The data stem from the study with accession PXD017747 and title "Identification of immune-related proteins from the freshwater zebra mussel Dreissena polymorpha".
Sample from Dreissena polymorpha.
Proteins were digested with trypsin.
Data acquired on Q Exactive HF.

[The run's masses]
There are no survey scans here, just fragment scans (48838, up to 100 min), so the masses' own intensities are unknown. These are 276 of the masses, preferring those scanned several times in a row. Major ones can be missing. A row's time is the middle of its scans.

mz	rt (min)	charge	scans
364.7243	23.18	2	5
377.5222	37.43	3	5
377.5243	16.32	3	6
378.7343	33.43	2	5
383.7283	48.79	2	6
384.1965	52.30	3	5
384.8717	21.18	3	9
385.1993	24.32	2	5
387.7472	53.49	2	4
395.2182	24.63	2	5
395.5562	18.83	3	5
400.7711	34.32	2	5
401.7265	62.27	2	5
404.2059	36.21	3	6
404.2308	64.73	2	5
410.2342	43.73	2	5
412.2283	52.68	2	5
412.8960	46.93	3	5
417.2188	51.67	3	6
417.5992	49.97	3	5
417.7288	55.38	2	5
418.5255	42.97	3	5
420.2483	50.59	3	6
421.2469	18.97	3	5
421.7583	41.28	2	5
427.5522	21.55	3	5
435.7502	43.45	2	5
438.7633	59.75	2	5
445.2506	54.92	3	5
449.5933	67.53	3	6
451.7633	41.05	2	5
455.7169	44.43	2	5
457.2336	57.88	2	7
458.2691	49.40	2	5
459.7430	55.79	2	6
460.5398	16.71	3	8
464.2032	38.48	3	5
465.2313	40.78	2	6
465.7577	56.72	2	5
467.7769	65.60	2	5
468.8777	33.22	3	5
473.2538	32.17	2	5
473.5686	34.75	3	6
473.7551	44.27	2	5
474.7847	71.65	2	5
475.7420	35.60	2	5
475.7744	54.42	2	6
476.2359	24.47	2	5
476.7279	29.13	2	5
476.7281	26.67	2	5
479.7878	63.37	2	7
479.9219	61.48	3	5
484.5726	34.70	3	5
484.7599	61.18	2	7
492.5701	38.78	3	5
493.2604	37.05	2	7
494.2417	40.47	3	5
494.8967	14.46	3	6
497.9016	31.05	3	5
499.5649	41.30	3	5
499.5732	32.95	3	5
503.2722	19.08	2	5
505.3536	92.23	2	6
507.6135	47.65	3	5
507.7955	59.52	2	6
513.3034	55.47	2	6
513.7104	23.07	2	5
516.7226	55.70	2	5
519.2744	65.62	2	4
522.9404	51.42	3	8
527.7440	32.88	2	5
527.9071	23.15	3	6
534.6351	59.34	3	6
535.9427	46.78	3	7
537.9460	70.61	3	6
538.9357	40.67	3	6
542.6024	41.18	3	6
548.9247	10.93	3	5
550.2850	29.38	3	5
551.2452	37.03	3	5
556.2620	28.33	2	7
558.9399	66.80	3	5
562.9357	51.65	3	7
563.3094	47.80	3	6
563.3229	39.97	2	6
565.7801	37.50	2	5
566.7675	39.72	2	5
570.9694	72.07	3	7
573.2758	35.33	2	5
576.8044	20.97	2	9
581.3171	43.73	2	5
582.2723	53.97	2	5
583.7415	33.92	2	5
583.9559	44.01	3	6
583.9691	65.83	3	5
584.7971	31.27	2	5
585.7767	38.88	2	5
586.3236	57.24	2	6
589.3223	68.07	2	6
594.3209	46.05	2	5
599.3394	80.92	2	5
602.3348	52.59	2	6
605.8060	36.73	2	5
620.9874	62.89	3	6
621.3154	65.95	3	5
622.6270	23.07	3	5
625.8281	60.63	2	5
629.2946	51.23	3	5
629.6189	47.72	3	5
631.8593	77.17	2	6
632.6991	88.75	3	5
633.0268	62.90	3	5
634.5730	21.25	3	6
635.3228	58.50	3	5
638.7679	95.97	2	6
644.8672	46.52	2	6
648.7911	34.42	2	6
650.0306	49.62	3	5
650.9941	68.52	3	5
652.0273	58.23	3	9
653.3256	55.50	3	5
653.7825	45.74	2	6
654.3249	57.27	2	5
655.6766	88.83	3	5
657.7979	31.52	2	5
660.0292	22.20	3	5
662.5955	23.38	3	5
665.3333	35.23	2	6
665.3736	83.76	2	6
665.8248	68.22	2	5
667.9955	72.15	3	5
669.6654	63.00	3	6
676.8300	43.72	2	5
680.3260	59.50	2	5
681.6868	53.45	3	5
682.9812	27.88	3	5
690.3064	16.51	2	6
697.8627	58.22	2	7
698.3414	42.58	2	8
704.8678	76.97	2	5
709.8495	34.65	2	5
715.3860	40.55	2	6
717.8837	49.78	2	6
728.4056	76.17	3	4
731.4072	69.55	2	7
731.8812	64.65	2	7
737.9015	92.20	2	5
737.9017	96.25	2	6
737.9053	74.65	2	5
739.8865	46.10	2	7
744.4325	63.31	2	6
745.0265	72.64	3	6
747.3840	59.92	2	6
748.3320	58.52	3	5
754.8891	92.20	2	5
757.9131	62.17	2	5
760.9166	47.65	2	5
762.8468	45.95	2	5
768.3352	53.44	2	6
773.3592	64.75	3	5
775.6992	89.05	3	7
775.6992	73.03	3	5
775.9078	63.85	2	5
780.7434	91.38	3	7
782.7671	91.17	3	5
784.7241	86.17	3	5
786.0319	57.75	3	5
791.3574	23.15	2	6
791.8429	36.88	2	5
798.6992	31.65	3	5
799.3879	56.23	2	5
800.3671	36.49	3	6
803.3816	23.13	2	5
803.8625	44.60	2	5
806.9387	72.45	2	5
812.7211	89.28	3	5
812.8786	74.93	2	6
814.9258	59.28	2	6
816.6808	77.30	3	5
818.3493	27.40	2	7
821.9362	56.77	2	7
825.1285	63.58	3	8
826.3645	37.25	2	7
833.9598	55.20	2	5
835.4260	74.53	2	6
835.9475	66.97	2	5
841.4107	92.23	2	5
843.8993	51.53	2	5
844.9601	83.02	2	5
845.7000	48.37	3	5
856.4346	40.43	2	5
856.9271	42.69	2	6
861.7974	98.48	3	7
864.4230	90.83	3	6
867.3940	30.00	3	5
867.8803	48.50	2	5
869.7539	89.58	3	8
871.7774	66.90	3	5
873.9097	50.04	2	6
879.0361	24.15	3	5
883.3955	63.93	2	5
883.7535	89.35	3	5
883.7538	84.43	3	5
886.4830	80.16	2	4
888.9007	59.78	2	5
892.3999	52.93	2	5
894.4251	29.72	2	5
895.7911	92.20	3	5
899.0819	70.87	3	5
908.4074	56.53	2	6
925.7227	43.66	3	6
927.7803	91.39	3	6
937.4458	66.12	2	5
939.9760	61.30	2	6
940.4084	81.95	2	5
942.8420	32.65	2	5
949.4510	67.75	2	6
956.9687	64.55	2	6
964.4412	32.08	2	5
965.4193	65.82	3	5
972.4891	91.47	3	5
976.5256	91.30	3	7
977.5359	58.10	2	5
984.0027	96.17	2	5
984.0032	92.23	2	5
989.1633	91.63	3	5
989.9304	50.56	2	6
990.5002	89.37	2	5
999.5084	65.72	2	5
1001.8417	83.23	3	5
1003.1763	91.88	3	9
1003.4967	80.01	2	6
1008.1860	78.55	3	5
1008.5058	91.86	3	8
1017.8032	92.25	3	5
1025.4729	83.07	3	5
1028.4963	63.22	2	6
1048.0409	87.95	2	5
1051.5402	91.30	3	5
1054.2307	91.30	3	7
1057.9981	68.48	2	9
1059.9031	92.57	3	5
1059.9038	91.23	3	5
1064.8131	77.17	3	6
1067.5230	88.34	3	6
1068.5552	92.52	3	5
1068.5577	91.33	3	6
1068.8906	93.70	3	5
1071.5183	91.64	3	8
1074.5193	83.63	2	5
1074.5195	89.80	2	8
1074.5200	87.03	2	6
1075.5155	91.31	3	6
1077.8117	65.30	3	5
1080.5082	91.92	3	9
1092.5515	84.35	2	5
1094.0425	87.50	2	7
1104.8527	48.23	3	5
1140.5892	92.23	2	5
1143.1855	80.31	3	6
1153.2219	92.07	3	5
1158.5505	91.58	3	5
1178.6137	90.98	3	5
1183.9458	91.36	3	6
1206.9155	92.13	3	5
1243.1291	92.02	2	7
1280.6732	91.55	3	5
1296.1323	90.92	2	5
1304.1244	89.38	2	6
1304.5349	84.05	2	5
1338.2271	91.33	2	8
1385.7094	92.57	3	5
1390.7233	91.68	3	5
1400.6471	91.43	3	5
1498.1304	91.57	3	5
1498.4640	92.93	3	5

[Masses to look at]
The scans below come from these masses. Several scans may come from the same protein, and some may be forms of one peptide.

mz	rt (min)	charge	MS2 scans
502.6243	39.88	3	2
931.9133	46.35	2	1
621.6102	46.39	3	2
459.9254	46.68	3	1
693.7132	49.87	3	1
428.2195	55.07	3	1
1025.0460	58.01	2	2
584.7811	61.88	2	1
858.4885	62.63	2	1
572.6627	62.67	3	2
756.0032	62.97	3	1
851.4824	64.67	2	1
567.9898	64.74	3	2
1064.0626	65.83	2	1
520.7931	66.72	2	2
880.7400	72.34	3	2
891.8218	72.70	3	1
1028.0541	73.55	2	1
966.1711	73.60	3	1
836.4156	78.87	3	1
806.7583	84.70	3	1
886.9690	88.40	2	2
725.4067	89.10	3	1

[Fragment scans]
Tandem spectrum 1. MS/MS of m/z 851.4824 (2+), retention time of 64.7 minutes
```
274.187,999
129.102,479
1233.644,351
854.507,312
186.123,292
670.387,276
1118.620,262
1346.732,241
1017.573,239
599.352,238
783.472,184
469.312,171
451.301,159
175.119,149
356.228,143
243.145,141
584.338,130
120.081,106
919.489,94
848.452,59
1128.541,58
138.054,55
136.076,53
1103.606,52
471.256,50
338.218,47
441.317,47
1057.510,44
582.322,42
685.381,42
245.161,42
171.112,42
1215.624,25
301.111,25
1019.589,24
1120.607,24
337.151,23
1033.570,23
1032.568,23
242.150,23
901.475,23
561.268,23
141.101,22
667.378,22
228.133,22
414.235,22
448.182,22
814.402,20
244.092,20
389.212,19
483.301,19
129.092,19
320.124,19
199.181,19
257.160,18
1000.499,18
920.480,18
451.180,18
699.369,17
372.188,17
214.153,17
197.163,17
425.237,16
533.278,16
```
Suggested sequence: LGGKLDTYAIAPIDVR (high, 99%)
Labelled peaks:
y_1	175.119
y_2	274.187
y_3	389.212
y_5	599.352
y_6	670.387
y_7	783.472
y_8	854.507
y_9	1017.573
y_10	1118.620
y_11	1233.644
y_12	1346.732
b_2	171.112
b_3	228.133
b_4	356.228
b_5	469.312
b_6	584.338
b_7	685.381
b_8	848.452
b_9	919.489
b_10	1032.568
b_11	1103.606
y_2-NH3	257.160
y_3-NH3	372.188
y_5-NH3	582.322
y_11-H2O	1215.624
b_4-H2O	338.218
b_5-H2O	451.301
b_7-H2O	667.378
b_9-H2O	901.475
a_5	441.317
int(GK)	186.123
int(GGK)	243.145
int(GKLD)	414.235
int(PIDV)	425.237
int(DTYA)	451.180
immonium Y	136.076
b_10 iso1	1033.570

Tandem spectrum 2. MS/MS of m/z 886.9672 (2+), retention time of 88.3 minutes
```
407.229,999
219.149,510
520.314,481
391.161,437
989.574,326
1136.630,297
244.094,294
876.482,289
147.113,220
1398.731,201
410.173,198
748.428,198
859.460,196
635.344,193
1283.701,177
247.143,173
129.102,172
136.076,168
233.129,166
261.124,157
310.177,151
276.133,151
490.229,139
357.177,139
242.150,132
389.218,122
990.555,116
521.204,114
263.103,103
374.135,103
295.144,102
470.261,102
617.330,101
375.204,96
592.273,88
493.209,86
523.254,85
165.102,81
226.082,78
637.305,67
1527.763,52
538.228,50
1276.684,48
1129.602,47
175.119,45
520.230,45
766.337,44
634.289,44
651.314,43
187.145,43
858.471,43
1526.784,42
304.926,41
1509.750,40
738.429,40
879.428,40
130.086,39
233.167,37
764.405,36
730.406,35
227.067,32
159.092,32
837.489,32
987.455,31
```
Suggested sequence: VFQDFFIQLDLPYK (high, 99%)
Labelled peaks:
y_1	147.113
y_2	310.177
y_3	407.229
y_4	520.314
y_5	635.344
y_6	748.428
y_7	876.482
y_8	989.574
y_9	1136.630
y_10	1283.701
y_11	1398.731
y_12	1526.784
b_2	247.143
b_3	375.204
b_4	490.229
b_5	637.305
y_1-H2O	129.102
y_1-NH3	130.086
y_3-H2O	389.218
y_5-H2O	617.330
y_6-H2O	730.406
y_7-H2O	858.471
y_7-NH3	859.460
y_12-NH3	1509.750
b_7-H2O	879.428
a_2	219.149
int(PY-CO)	233.129
int(IQ)	242.150
int(QD)	244.094
int(PY)	261.124
int(DF)	263.103
int(FQ)	276.133
int(FF)	295.144
int(QLD)	357.177
int(FQD)	391.161
int(DFF)	410.173
int(IQLD)	470.261
int(DFFI)	523.254
int(FQDF)	538.228
immonium Y	136.076

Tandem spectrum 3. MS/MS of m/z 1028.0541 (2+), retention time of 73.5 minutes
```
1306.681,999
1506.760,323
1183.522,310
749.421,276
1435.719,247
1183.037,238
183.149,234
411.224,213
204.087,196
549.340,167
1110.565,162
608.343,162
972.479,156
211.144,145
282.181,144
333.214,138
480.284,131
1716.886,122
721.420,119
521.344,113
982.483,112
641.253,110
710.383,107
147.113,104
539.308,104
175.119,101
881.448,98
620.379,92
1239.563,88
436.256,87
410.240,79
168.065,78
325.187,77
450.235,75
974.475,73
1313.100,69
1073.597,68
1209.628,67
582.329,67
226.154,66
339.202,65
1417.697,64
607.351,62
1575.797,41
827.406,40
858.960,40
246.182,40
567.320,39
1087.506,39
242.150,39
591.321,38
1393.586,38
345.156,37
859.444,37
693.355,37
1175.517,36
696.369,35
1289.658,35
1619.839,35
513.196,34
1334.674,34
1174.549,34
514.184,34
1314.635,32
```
Suggested sequence: (pyro)-QVKPIAEPVQTC(cam)IQFSVK (high, 99%)
Labelled peaks:
y_1	147.113
y_2	246.182
y_3	333.214
y_4	480.284
y_5	608.343
y_6	721.420
y_7	881.448
y_8	982.483
y_9	1110.565
y_10	1209.628
y_11	1306.681
y_12	1435.719
y_13	1506.760
y_14	1619.839
y_15	1716.886
y_15(2+)	858.960
b_3	339.202
b_4	436.256
b_5	549.340
b_6	620.379
b_7	749.421
b_10	1073.597
b_12	1334.674
b_14	1575.797
y_5-NH3	591.321
y_11-NH3	1289.658
y_12-H2O	1417.697
a_5	521.344
int(PI-CO)	183.149
int(PI)	211.144
int(KP)	226.154
int(IQ)	242.150
int(PIA)	282.181
int(PVQ)	325.187
int(PIAE)	411.224

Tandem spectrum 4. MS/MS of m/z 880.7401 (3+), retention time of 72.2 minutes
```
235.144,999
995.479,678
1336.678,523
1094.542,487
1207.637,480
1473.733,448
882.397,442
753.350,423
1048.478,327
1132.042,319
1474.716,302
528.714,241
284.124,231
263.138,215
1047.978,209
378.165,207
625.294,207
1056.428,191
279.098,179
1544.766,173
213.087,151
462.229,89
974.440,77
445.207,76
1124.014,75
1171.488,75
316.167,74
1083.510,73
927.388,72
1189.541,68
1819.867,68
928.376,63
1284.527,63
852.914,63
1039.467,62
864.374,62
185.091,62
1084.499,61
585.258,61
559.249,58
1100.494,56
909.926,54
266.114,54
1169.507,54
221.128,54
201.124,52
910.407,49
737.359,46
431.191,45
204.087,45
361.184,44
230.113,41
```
Suggested sequence: VYDPAFENC(cam)AHELVLEQYTGER (high, 99%)
Labelled peaks:
y_3	361.184
y_4	462.229
y_5	625.294
y_6	753.350
y_7	882.397
y_8	995.479
y_9	1094.542
y_10	1207.637
y_11	1336.678
y_12	1473.733
y_12(2+)	737.359
y_13	1544.766
y_14(2+)	852.914
y_15(2+)	909.926
y_16(2+)	974.440
y_17(2+)	1047.978
y_18(2+)	1083.510
y_19(2+)	1132.042
y_20(2+)	1189.541
b_2	263.138
b_3	378.165
y_4-NH3	445.207
y_7-H2O	864.374
y_17-NH3(2+)	1039.467
a_2	235.144
int(DP-CO)	185.091
int(DP)	213.087
int(YD)	279.098
int(DPA)	284.124
int(PAF)	316.167
int(DPAF)	431.191
int(PAFEN)	559.249
y_17(2+) iso1	1048.478

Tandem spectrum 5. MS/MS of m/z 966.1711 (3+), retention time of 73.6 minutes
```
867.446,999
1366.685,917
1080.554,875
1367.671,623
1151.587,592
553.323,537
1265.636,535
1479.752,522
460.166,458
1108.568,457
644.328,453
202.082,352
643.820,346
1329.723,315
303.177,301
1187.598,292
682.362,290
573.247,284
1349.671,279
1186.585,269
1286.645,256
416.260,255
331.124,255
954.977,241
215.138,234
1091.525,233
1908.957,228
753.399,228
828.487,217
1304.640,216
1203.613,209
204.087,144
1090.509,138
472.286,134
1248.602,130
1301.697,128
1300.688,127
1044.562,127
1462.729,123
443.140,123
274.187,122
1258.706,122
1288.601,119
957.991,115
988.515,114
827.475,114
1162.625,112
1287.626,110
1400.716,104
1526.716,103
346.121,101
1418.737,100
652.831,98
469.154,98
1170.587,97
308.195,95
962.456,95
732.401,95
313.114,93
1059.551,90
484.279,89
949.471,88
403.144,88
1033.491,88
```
Suggested sequence: NSEEIFKNAGLTILTNANVNAEHIQR (high, 99%)
Labelled peaks:
y_2	303.177
y_3	416.260
y_4	553.323
y_5	682.362
y_6	753.399
y_7	867.446
y_9	1080.554
y_10	1151.587
y_11	1265.636
y_12	1366.685
y_13	1479.752
y_21(2+)	1162.625
b_2	202.082
b_3	331.124
b_4	460.166
b_5	573.247
b_8	962.456
b_9	1033.491
b_10	1090.509
b_11	1203.613
b_12	1304.640
b_12(2+)	652.831
y_8-NH3	949.471
y_11-NH3	1248.602
y_12-NH3	1349.671
y_13-NH3	1462.729
b_3-H2O	313.114
b_4-NH3	443.140
b_11-NH3	1186.585
b_12-H2O	1286.645
b_12-NH3	1287.626
b_12-H2O(2+)	643.820
b_13-NH3	1400.716
int(LT)	215.138
int(SEE)	346.121
b_11-NH3 iso1	1187.598

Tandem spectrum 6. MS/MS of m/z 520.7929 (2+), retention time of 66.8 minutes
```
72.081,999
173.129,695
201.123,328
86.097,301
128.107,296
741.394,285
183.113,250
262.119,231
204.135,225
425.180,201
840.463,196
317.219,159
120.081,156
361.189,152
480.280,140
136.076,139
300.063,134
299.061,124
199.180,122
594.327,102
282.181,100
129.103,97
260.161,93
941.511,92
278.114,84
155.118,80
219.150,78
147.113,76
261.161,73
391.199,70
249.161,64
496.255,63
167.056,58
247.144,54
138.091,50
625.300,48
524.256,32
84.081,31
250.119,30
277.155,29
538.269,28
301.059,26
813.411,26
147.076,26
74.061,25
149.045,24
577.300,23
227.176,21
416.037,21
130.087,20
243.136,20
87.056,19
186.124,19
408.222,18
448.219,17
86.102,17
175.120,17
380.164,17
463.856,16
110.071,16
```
Suggested sequence: VTVFNYLGK (high, 99%)
Labelled peaks:
y_1	147.113
y_2	204.135
y_3	317.219
y_4	480.280
y_5	594.327
y_6	741.394
y_7	840.463
y_8	941.511
b_2	201.123
y_1-H2O	129.103
y_1-NH3	130.087
y_2-H2O	186.124
y_5-NH3	577.300
b_2-H2O	183.113
b_3-H2O	282.181
a_2	173.129
int(VF-CO)	219.150
int(VF)	247.144
int(YL-CO)	249.161
int(NY-CO)	250.119
int(FN)	262.119
int(YL)	277.155
int(NY)	278.114
int(VFN)	361.189
int(NYL)	391.199
int(FNY)	425.180
int(NYLG)	448.219
int(FNYL)	538.269
immonium V	72.081
immonium T	74.061
immonium K-NH3	84.081
immonium L/I	86.097
immonium N	87.056
immonium F	120.081
immonium Y	136.076

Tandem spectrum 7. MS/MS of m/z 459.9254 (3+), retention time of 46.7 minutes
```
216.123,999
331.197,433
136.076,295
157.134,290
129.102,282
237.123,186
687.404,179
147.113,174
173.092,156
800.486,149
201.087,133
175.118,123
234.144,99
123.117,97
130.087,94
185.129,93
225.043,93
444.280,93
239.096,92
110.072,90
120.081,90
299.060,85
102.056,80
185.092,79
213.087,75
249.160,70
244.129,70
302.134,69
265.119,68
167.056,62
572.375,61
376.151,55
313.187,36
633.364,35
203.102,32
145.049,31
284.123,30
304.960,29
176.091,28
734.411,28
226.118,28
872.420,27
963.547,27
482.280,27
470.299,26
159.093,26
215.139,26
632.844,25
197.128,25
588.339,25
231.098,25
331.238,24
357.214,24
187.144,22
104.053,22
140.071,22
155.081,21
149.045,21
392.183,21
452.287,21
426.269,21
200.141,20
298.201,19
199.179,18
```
Suggested sequence: LAETYIDKLPSK (high, 99%)
Labelled peaks:
y_1	147.113
y_2	234.144
y_3	331.197
y_4	444.280
y_5	572.375
y_6	687.404
y_7	800.486
y_8	963.547
y_8(2+)	482.280
y_11(2+)	632.844
b_2	185.129
y_1-H2O	129.102
y_1-NH3	130.087
y_3-H2O	313.187
y_4-H2O	426.269
a_2	157.134
int(AET-H2O)	284.123
int(AET)	302.134
int(IDK)	357.214
int(YID)	392.183
int(IDKL)	470.299
immonium E	102.056
immonium Y	136.076

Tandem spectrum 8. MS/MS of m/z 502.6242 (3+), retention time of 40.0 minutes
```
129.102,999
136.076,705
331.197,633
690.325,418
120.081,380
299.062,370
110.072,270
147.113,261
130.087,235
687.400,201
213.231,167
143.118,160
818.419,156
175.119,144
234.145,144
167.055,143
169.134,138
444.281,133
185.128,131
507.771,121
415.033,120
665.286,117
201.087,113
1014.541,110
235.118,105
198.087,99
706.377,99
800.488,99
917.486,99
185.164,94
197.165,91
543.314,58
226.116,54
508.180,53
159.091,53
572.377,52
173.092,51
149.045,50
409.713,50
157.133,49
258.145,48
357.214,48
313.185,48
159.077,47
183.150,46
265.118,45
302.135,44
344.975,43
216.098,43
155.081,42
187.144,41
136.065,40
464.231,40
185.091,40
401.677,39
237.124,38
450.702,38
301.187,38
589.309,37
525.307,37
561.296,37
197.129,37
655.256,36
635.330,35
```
Against scan 7, the neutral mass is about 128.10 Da heavier. Shared peaks include scan 7's y_1, y_2, y_3, y_4, y_5, y_6 and y_7.
Suggested sequence: KLAETYIDKLPSK (high, 99%)
Labelled peaks:
y_1	147.113
y_2	234.145
y_3	331.197
y_4	444.281
y_5	572.377
y_6	687.400
y_7	800.488
b_5	543.314
b_6	706.377
y_1-H2O	129.102
y_1-NH3	130.087
y_3-H2O	313.185
b_5-H2O	525.307
int(AET)	302.135
int(IDK)	357.214
immonium Y	136.076

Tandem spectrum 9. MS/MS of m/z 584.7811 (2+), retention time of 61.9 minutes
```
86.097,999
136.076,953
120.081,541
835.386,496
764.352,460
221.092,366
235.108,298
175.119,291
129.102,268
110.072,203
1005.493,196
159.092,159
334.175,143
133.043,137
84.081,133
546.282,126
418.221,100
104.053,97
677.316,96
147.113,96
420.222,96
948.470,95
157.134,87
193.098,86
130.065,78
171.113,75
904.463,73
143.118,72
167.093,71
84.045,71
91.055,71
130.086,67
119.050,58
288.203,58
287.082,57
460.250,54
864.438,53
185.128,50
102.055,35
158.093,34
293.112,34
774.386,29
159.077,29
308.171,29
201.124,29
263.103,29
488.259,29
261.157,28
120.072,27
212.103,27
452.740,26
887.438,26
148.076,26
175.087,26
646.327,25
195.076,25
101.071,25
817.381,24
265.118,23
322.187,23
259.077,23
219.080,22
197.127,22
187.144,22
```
Suggested sequence: YGLASMQGWR (high, 99%)
Labelled peaks:
y_1	175.119
y_3	418.221
y_4	546.282
y_5	677.316
y_6	764.352
y_7	835.386
y_8	948.470
y_9	1005.493
b_2	221.092
b_3	334.175
y_1-NH3	158.093
y_7-H2O	817.381
a_2	193.098
int(GL-CO)	143.118
int(LA-CO)	157.134
int(AS)	159.077
int(GL)	171.113
int(LA)	185.128
int(SM)	219.080
immonium Q-NH3	84.045
immonium L/I	86.097
immonium Q	101.071
immonium M	104.053
immonium Y	136.076
immonium W	159.092

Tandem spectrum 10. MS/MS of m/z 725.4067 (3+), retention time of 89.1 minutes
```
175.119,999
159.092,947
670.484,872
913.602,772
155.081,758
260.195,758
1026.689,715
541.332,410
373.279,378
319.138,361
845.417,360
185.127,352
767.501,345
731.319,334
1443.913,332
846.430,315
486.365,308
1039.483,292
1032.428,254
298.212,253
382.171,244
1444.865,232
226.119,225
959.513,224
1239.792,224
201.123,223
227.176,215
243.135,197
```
Suggested sequence: GPSGM(ox)WVGFNVIDKALLLLK (fairly high, 90%)
Labelled peaks:
y_2	260.195
y_3	373.279
y_4	486.365
y_6	670.484
y_8	913.602
y_9	1026.689
y_11	1239.792
y_13	1443.913
b_2	155.081
b_7	731.319
b_5-CH4SO	382.171
b_10-NH3	1032.428
int(AL)	185.127
int(LL)	227.176
int(ALL)	298.212
int(GFN)	319.138
immonium W	159.092

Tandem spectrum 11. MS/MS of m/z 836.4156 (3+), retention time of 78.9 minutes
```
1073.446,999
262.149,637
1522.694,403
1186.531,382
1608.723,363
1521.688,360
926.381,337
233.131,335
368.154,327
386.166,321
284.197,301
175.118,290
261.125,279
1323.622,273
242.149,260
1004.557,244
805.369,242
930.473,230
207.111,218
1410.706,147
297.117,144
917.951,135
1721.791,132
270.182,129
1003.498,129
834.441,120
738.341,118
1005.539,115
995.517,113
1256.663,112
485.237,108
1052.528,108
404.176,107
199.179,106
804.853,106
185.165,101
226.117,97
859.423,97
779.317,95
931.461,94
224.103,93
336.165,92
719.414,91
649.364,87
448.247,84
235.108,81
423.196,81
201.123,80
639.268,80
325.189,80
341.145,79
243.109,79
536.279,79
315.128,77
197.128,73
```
Suggested sequence: SGSTAVAVIISPTHIFFANC(cam)GDSR (fairly high, 90%)
Labelled peaks:
y_1	175.118
y_2	262.149
y_7	779.317
y_8	926.381
y_9	1073.446
y_10	1186.531
y_13	1521.688
y_14	1608.723
y_14(2+)	804.853
y_15	1721.791
y_16(2+)	917.951
y_19(2+)	1052.528
b_5	404.176
b_4-H2O	315.128
b_5-H2O	386.166
b_6-H2O	485.237
int(IS)	201.123
int(AVA)	242.149
int(VAV)	270.182
int(AVI)	284.197
int(PTH)	336.165
int(SPTH)	423.196
y_13 iso1	1522.694

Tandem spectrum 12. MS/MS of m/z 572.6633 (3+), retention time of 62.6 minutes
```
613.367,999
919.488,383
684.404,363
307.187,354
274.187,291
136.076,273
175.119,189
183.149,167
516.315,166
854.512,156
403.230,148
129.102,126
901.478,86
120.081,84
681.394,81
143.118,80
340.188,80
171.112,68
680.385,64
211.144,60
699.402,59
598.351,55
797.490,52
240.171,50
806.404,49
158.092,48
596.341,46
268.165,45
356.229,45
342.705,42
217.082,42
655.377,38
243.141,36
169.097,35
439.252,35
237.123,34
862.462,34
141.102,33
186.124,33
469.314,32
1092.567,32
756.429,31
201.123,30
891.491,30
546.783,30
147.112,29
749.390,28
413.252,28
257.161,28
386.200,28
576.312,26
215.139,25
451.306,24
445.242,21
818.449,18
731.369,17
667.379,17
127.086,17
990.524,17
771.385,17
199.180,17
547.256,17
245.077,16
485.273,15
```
Suggested sequence: no reliable match

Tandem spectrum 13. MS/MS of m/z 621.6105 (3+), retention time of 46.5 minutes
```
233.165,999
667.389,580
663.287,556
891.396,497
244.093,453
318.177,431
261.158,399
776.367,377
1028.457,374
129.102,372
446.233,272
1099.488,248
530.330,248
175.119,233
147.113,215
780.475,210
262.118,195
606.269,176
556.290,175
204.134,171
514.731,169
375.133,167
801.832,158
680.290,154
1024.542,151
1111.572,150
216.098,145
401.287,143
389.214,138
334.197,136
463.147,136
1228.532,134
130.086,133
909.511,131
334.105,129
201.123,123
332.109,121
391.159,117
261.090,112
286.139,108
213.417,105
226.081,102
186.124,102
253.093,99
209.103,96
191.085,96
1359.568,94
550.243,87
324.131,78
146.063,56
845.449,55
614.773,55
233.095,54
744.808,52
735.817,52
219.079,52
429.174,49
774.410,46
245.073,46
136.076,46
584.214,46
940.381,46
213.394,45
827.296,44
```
Suggested sequence: IFNEMEAHDLGC(cam)GAGGGK (high, 99%)
Labelled peaks:
y_1	147.113
y_2	204.134
y_4	318.177
y_5	389.214
y_6	446.233
y_7	606.269
y_8	663.287
y_9	776.367
y_10	891.396
y_11	1028.457
y_11(2+)	514.731
y_12	1099.488
y_12(2+)	550.243
y_13	1228.532
y_13(2+)	614.773
y_14	1359.568
y_14(2+)	680.290
y_15(2+)	744.808
b_2	261.158
b_15(2+)	801.832
y_1-H2O	129.102
y_1-NH3	130.086
y_2-H2O	186.124
y_15-H2O(2+)	735.817
a_2	233.165
int(AH)	209.103
int(NE-CO)	216.098
int(NE-H2O)	226.081
int(EM-CO)	233.095
int(NE)	244.093
int(HD)	253.093
int(EM)	261.090
int(FN)	262.118
int(DLG)	286.139
int(AHD)	324.131
int(NEM)	375.133
int(FNE)	391.159

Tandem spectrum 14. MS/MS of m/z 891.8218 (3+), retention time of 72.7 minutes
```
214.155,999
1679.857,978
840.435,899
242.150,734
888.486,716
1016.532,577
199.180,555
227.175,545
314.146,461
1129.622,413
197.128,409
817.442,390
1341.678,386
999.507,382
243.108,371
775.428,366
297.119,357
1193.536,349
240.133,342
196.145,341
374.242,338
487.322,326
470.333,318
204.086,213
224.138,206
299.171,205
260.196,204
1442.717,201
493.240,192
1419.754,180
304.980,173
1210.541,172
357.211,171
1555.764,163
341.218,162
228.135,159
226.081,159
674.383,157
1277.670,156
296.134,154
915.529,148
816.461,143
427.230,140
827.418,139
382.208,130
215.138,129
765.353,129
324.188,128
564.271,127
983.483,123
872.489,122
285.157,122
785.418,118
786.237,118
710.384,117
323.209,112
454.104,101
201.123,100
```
Suggested sequence: QIVVEKVEKEGASFIQANTDINIK (fairly high, 90%)
Labelled peaks:
y_2	260.196
y_3	374.242
y_4	487.322
y_7	817.442
y_8	888.486
y_9	1016.532
y_10	1129.622
b_2	242.150
b_3	341.218
y_3-NH3	357.211
y_9-NH3	999.507
b_2-H2O	224.138
b_3-H2O	323.209
b_3-NH3	324.188
a_2	214.155
int(QAN)	314.146
int(IQAN)	427.230

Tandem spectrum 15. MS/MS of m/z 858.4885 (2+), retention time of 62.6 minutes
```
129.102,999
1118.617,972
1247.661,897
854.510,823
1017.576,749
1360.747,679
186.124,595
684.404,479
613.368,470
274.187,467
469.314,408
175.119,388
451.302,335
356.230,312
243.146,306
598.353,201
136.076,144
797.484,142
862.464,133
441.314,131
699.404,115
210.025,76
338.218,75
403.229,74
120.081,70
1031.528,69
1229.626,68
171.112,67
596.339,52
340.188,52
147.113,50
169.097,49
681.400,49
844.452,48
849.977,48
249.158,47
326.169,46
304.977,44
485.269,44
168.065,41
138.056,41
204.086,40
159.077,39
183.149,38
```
Suggested sequence: none found

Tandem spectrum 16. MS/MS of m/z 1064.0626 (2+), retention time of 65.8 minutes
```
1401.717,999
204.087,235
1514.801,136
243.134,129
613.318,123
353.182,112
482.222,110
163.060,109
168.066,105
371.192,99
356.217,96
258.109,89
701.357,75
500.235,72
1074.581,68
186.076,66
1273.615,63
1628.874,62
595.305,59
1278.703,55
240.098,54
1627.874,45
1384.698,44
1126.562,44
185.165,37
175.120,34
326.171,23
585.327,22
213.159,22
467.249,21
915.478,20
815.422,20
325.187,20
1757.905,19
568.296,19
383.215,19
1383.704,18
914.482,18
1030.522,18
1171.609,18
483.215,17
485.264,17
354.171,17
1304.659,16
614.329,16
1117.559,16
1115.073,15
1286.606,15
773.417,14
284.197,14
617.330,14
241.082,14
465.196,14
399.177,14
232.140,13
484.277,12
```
Suggested sequence: EQLELIPTEAMVRPGQTSK (high, 99%)
Labelled peaks:
y_6	617.330
y_7	773.417
y_10	1074.581
y_12	1304.659
y_13	1401.717
y_13(2+)	701.357
y_14	1514.801
y_15	1627.874
b_2	258.109
b_3	371.192
b_4	500.235
b_5	613.318
y_13-H2O	1383.704
y_13-NH3	1384.698
b_2-H2O	240.098
b_2-NH3	241.082
b_3-H2O	353.182
b_3-NH3	354.171
b_4-H2O	482.222
b_4-NH3	483.215
b_5-H2O	595.305
a_5	585.327
int(LE)	243.134
int(LEL)	356.217
int(QLEL)	484.277
y_15 iso1	1628.874

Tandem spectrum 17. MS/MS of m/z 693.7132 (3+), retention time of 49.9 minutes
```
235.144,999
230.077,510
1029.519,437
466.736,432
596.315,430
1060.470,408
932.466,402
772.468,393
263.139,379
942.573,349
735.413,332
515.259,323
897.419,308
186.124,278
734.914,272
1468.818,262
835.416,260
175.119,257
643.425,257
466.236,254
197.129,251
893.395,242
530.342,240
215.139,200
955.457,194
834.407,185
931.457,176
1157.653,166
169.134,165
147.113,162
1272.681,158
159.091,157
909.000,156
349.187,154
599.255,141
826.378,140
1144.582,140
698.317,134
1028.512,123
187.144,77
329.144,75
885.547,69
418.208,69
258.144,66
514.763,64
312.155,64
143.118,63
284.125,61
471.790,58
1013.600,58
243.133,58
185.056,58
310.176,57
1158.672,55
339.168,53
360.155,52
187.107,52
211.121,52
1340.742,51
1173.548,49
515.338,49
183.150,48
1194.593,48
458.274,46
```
Suggested sequence: YVYGKPVDGSAGLEINIRK (high, 99%)
Labelled peaks:
y_1	147.113
y_4	530.342
y_5	643.425
y_6	772.468
y_7	885.547
y_8	942.573
y_8(2+)	471.790
y_9	1013.600
y_11	1157.653
y_12	1272.681
y_14	1468.818
y_14(2+)	734.914
y_17(2+)	909.000
b_2	263.139
b_12	1194.593
a_2	235.144
int(PVD)	312.155
int(YGK)	349.187
y_14(2+) iso1	735.413

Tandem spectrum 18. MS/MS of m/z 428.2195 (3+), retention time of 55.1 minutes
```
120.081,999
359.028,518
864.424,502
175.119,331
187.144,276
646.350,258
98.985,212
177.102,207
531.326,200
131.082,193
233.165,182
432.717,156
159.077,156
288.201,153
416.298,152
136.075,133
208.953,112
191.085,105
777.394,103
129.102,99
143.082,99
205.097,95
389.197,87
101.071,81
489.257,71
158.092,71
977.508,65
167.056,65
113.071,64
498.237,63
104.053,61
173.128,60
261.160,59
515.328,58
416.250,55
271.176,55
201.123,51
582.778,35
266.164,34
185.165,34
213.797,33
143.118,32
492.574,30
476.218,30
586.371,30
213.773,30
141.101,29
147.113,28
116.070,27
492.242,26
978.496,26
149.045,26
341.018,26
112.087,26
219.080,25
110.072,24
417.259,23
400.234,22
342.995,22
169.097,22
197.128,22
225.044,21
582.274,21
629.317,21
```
Suggested sequence: TGFLSMDDKLR (high, 99%)
Labelled peaks:
y_1	175.119
y_2	288.201
y_3	416.298
y_4	531.326
y_4(2+)	266.164
y_5	646.350
y_6	777.394
y_6(2+)	389.197
y_7	864.424
y_7(2+)	432.717
y_8	977.508
y_8(2+)	489.257
b_2	159.077
y_1-NH3	158.092
y_2-NH3	271.176
y_5-NH3	629.317
a_2	131.082
int(LS-CO)	173.128
int(GF-CO)	177.102
int(SM-CO)	191.085
int(LS)	201.123
int(GF)	205.097
int(SM)	219.080
int(FL-CO)	233.165
int(FL)	261.160
immonium M	104.053
immonium R-NH3	112.087
immonium F	120.081

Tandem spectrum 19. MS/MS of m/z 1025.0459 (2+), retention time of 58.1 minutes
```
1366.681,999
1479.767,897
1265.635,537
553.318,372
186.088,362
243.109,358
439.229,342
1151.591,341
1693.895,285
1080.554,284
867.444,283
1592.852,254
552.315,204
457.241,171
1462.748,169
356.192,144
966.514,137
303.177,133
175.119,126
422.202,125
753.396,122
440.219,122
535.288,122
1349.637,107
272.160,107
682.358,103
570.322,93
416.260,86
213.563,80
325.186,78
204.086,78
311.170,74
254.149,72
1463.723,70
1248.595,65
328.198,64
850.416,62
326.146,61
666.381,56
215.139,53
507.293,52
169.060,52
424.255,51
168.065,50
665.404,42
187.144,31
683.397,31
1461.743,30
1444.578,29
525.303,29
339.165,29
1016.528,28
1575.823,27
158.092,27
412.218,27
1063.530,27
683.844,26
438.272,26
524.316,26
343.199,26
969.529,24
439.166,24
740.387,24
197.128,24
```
Against scan 5, this peptide measures about 847.41 Da lighter. Shared peaks include that scan's y_5, y_6, y_7, y_9, y_10, y_11, y_12 and y_13. Shifted by that mass: scan 5's b_11 to 356.192 (b_4 here).
Suggested sequence: NAGLTILTNANVNAEHIQR (high, 99%)
Labelled peaks:
y_1	175.119
y_2	303.177
y_3	416.260
y_4	553.318
y_5	682.358
y_6	753.396
y_7	867.444
y_8	966.514
y_9	1080.554
y_10	1151.591
y_11	1265.635
y_12	1366.681
y_12(2+)	683.844
y_13	1479.767
y_13(2+)	740.387
y_14	1592.852
y_15	1693.895
b_2	186.088
b_3	243.109
b_4	356.192
b_5	457.241
b_6	570.322
b_10	969.529
y_7-NH3	850.416
y_9-NH3	1063.530
y_11-NH3	1248.595
y_13-H2O	1461.743
y_13-NH3	1462.748
y_14-NH3	1575.823
b_2-NH3	169.060
b_4-NH3	339.165
b_5-H2O	439.229
b_5-NH3	440.219
b_6-H2O	552.315
b_7-H2O	665.404
b_7-NH3	666.381
a_2	158.092
a_4	328.198
precursor-NH3(2+)	1016.528
int(LT-CO)	187.144
int(LT-H2O)	197.128
int(LT)	215.139
int(GLT-H2O)	254.149
int(GLT)	272.160
int(AGLT)	343.199

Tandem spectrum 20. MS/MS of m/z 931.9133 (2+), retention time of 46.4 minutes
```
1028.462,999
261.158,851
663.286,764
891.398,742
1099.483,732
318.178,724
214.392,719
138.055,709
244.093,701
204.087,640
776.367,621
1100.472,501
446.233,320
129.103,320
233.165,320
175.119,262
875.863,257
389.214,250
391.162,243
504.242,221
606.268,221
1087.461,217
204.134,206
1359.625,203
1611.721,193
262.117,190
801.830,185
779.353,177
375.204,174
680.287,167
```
Same neutral mass as scan 13, at another charge and at about the same time. The peaks in common include that scan's y_6, y_7, y_8, y_9, y_10, y_11, y_12 and y_14(2+).
Suggested sequence: IFNEMEAHDLGC(cam)GAGGGK (high, 99%)
Labelled peaks:
y_2	204.134
y_4	318.178
y_5	389.214
y_6	446.233
y_7	606.268
y_8	663.286
y_9	776.367
y_10	891.398
y_11	1028.462
y_12	1099.483
y_14(2+)	680.287
b_2	261.158
b_3	375.204
b_4	504.242
b_9	1087.461
b_15(2+)	801.830
y_1-H2O	129.103
a_2	233.165
int(NE)	244.093
int(FN)	262.117
int(FNE)	391.162

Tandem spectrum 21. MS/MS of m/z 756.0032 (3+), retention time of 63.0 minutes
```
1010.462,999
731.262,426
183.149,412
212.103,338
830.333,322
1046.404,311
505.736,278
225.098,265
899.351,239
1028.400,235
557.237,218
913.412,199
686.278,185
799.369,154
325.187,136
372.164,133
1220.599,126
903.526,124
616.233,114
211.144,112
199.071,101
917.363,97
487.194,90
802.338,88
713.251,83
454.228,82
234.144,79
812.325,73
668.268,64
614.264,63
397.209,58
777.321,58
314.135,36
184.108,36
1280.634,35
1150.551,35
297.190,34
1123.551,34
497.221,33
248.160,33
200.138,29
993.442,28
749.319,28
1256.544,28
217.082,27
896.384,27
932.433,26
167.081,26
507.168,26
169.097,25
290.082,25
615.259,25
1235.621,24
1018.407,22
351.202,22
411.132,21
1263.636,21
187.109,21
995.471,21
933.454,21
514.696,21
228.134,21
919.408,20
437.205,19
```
Suggested sequence: SHFDEDVSEPIPNIEC(cam)YSK (high, 99%)
Labelled peaks:
y_2	234.144
y_3	397.209
y_4	557.237
y_5	686.278
y_6	799.369
y_7	913.412
y_8	1010.462
y_8(2+)	505.736
y_9	1123.551
y_10	1220.599
b_2	225.098
b_3	372.164
b_4	487.194
b_5	616.233
b_6	731.262
b_7	830.333
b_8	917.363
b_9	1046.404
b_11	1256.544
y_5-H2O	668.268
y_7-NH3	896.384
y_8-NH3	993.442
y_8-NH3(2+)	497.221
b_6-H2O	713.251
b_7-H2O	812.325
b_8-H2O	899.351
b_9-H2O	1028.400
b_9-H2O(2+)	514.696
a_7	802.338
a_9	1018.407
int(VS-H2O)	169.097
int(PI-CO)	183.149
int(PN-CO)	184.108
int(VS)	187.109
int(SE-H2O)	199.071
int(NI-CO)	200.138
int(PI)	211.144
int(PN)	212.103
int(SE)	217.082
int(NI)	228.134
int(EC(cam))	290.082
int(SEP)	314.135
int(IPN)	325.187
int(C(cam)YS)	411.132
int(PNIE)	454.228
int(PNIEC(cam))	614.264
int(PNIEC(cam)Y)	777.321

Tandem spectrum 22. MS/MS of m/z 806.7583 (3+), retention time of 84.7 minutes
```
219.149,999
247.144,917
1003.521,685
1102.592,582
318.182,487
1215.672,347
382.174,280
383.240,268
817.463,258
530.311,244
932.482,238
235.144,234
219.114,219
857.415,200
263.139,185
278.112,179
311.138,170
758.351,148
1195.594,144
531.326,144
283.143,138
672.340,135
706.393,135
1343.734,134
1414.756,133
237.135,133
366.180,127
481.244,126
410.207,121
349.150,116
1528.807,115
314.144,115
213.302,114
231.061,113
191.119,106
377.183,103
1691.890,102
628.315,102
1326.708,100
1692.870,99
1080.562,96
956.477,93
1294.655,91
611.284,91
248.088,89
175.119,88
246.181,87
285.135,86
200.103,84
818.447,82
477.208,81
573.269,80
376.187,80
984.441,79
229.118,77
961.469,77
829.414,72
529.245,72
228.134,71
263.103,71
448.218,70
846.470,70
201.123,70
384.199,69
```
Suggested sequence: VFAFYVYNAQLVADSSIFHVK (high, 99%)
Labelled peaks:
y_2	246.181
y_3	383.240
y_4	530.311
y_7	817.463
y_8	932.482
y_9	1003.521
y_10	1102.592
y_11	1215.672
y_12	1343.734
y_13	1414.756
y_14	1528.807
y_15	1691.890
b_2	247.144
b_3	318.182
b_5	628.315
y_12-NH3	1326.708
a_2	219.149
int(FA-CO)	191.119
int(AQ)	200.103
int(SI)	201.123
int(FA)	219.114
int(YV-CO)	235.144
int(HV)	237.135
int(YV)	263.139
int(YN)	278.112
int(FY-CO)	283.143
int(FH)	285.135
int(FY)	311.138
int(NAQ)	314.144
int(YNA)	349.150
int(FAF)	366.180
int(VYN)	377.183
int(AFY)	382.174
int(FYV)	410.207
int(VYNA)	448.218
int(YNAQ)	477.208
int(AFYV)	481.244
int(FAFY)	529.245
int(FYVY)	573.269

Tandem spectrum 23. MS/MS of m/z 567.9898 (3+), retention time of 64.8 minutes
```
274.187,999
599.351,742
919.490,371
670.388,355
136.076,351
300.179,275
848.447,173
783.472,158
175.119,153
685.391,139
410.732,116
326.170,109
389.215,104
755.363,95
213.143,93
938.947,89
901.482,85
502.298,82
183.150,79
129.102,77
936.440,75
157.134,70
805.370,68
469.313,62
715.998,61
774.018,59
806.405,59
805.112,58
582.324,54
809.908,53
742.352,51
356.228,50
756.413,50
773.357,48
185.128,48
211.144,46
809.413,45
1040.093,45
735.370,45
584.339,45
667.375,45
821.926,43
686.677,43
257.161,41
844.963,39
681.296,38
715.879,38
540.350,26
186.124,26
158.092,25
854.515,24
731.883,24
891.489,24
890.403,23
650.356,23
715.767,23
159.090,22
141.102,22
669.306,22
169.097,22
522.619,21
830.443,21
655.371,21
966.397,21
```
The same neutral mass as scan 1, at another charge and at about the same time. Shared peaks include scan 1's b_9, y_1, y_2, y_3, y_5, y_6, y_7 and y_8.
Suggested sequence: LGGKLDTYAIAPIDVR (high, 99%)
Labelled peaks:
y_1	175.119
y_2	274.187
y_3	389.215
y_4	502.298
y_5	599.351
y_5(2+)	300.179
y_6	670.388
y_7	783.472
y_8	854.515
b_4	356.228
b_5	469.313
b_6	584.339
b_7	685.391
b_8	848.447
b_9	919.490
y_1-NH3	158.092
y_2-NH3	257.161
y_5-NH3	582.324
b_7-H2O	667.375
b_8-H2O	830.443
b_9-H2O	901.482
a_9	891.489
int(AP-CO)	141.102
int(AI-CO)	157.134
int(AP)	169.097
int(PI-CO)	183.150
int(AI)	185.128
int(GK)	186.124
int(PI)	211.144
int(PID)	326.170
immonium Y	136.076

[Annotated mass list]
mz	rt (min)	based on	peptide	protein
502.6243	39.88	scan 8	KLAETYIDKLPSK	NTR domain-containing protein (A0A9D4DN93)
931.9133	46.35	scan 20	IFNEMEAHDLGC(cam)GAGGGK	NTR domain-containing protein (A0A9D4DN93)
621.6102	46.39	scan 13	IFNEMEAHDLGC(cam)GAGGGK	NTR domain-containing protein (A0A9D4DN93)
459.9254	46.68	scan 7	LAETYIDKLPSK	NTR domain-containing protein (A0A9D4DN93)
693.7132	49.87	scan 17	YVYGKPVDGSAGLEINIRK	NTR domain-containing protein (A0A9D4DN93)
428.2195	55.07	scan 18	TGFLSMDDKLR	PPM-type phosphatase domain-containing protein (A0A9D4L4B5)
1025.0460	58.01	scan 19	NAGLTILTNANVNAEHIQR	NTR domain-containing protein (A0A9D4DN93)
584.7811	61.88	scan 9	YGLASMQGWR	PPM-type phosphatase domain-containing protein (A0A9D4L4B5)
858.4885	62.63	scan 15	no label	-
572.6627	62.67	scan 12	no label	-
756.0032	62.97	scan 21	SHFDEDVSEPIPNIEC(cam)YSK	NTR domain-containing protein (A0A9D4DN93)
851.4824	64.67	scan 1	LGGKLDTYAIAPIDVR	a variant or close relative of NTR domain-containing protein (A0A9D4DN93)
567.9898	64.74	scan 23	LGGKLDTYAIAPIDVR	a variant or close relative of NTR domain-containing protein (A0A9D4DN93)
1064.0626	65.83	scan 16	EQLELIPTEAMVRPGQTSK	NTR domain-containing protein (A0A9D4DN93)
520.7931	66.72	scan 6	VTVFNYLGK	NTR domain-containing protein (A0A9D4DN93)
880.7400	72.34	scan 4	VYDPAFENC(cam)AHELVLEQYTGER	NTR domain-containing protein (A0A9D4DN93)
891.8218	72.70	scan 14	QIVVEKVEKEGASFIQANTDINIK	NTR domain-containing protein (A0A9D4DN93)
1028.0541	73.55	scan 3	(pyro)-QVKPIAEPVQTC(cam)IQFSVK	a variant or close relative of NTR domain-containing protein (A0A9D4DN93)
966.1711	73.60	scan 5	NSEEIFKNAGLTILTNANVNAEHIQR	NTR domain-containing protein (A0A9D4DN93)
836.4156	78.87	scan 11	SGSTAVAVIISPTHIFFANC(cam)GDSR	PPM-type phosphatase domain-containing protein (A0A9D4L4B5)
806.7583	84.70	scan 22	VFAFYVYNAQLVADSSIFHVK	NTR domain-containing protein (A0A9D4DN93)
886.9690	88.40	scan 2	VFQDFFIQLDLPYK	NTR domain-containing protein (A0A9D4DN93)
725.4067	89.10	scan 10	GPSGM(ox)WVGFNVIDKALLLLK	NTR domain-containing protein (A0A9D4DN93)

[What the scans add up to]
- Scans 1, 2, 3, 4, 5, 6, 7, 8, 10, 13, 14, 16, 17, 19, 20, 21, 22 and 23: 16 peptides of NTR domain-containing protein (DPMN_187031, A0A9D4DN93) or of its close relatives.
- Scans 9, 11 and 18: 3 peptides of PPM-type phosphatase domain-containing protein (DPMN_093680, A0A9D4L4B5). These scans cover residues 24-33, 108-118 and 130-153 of its 394 residues.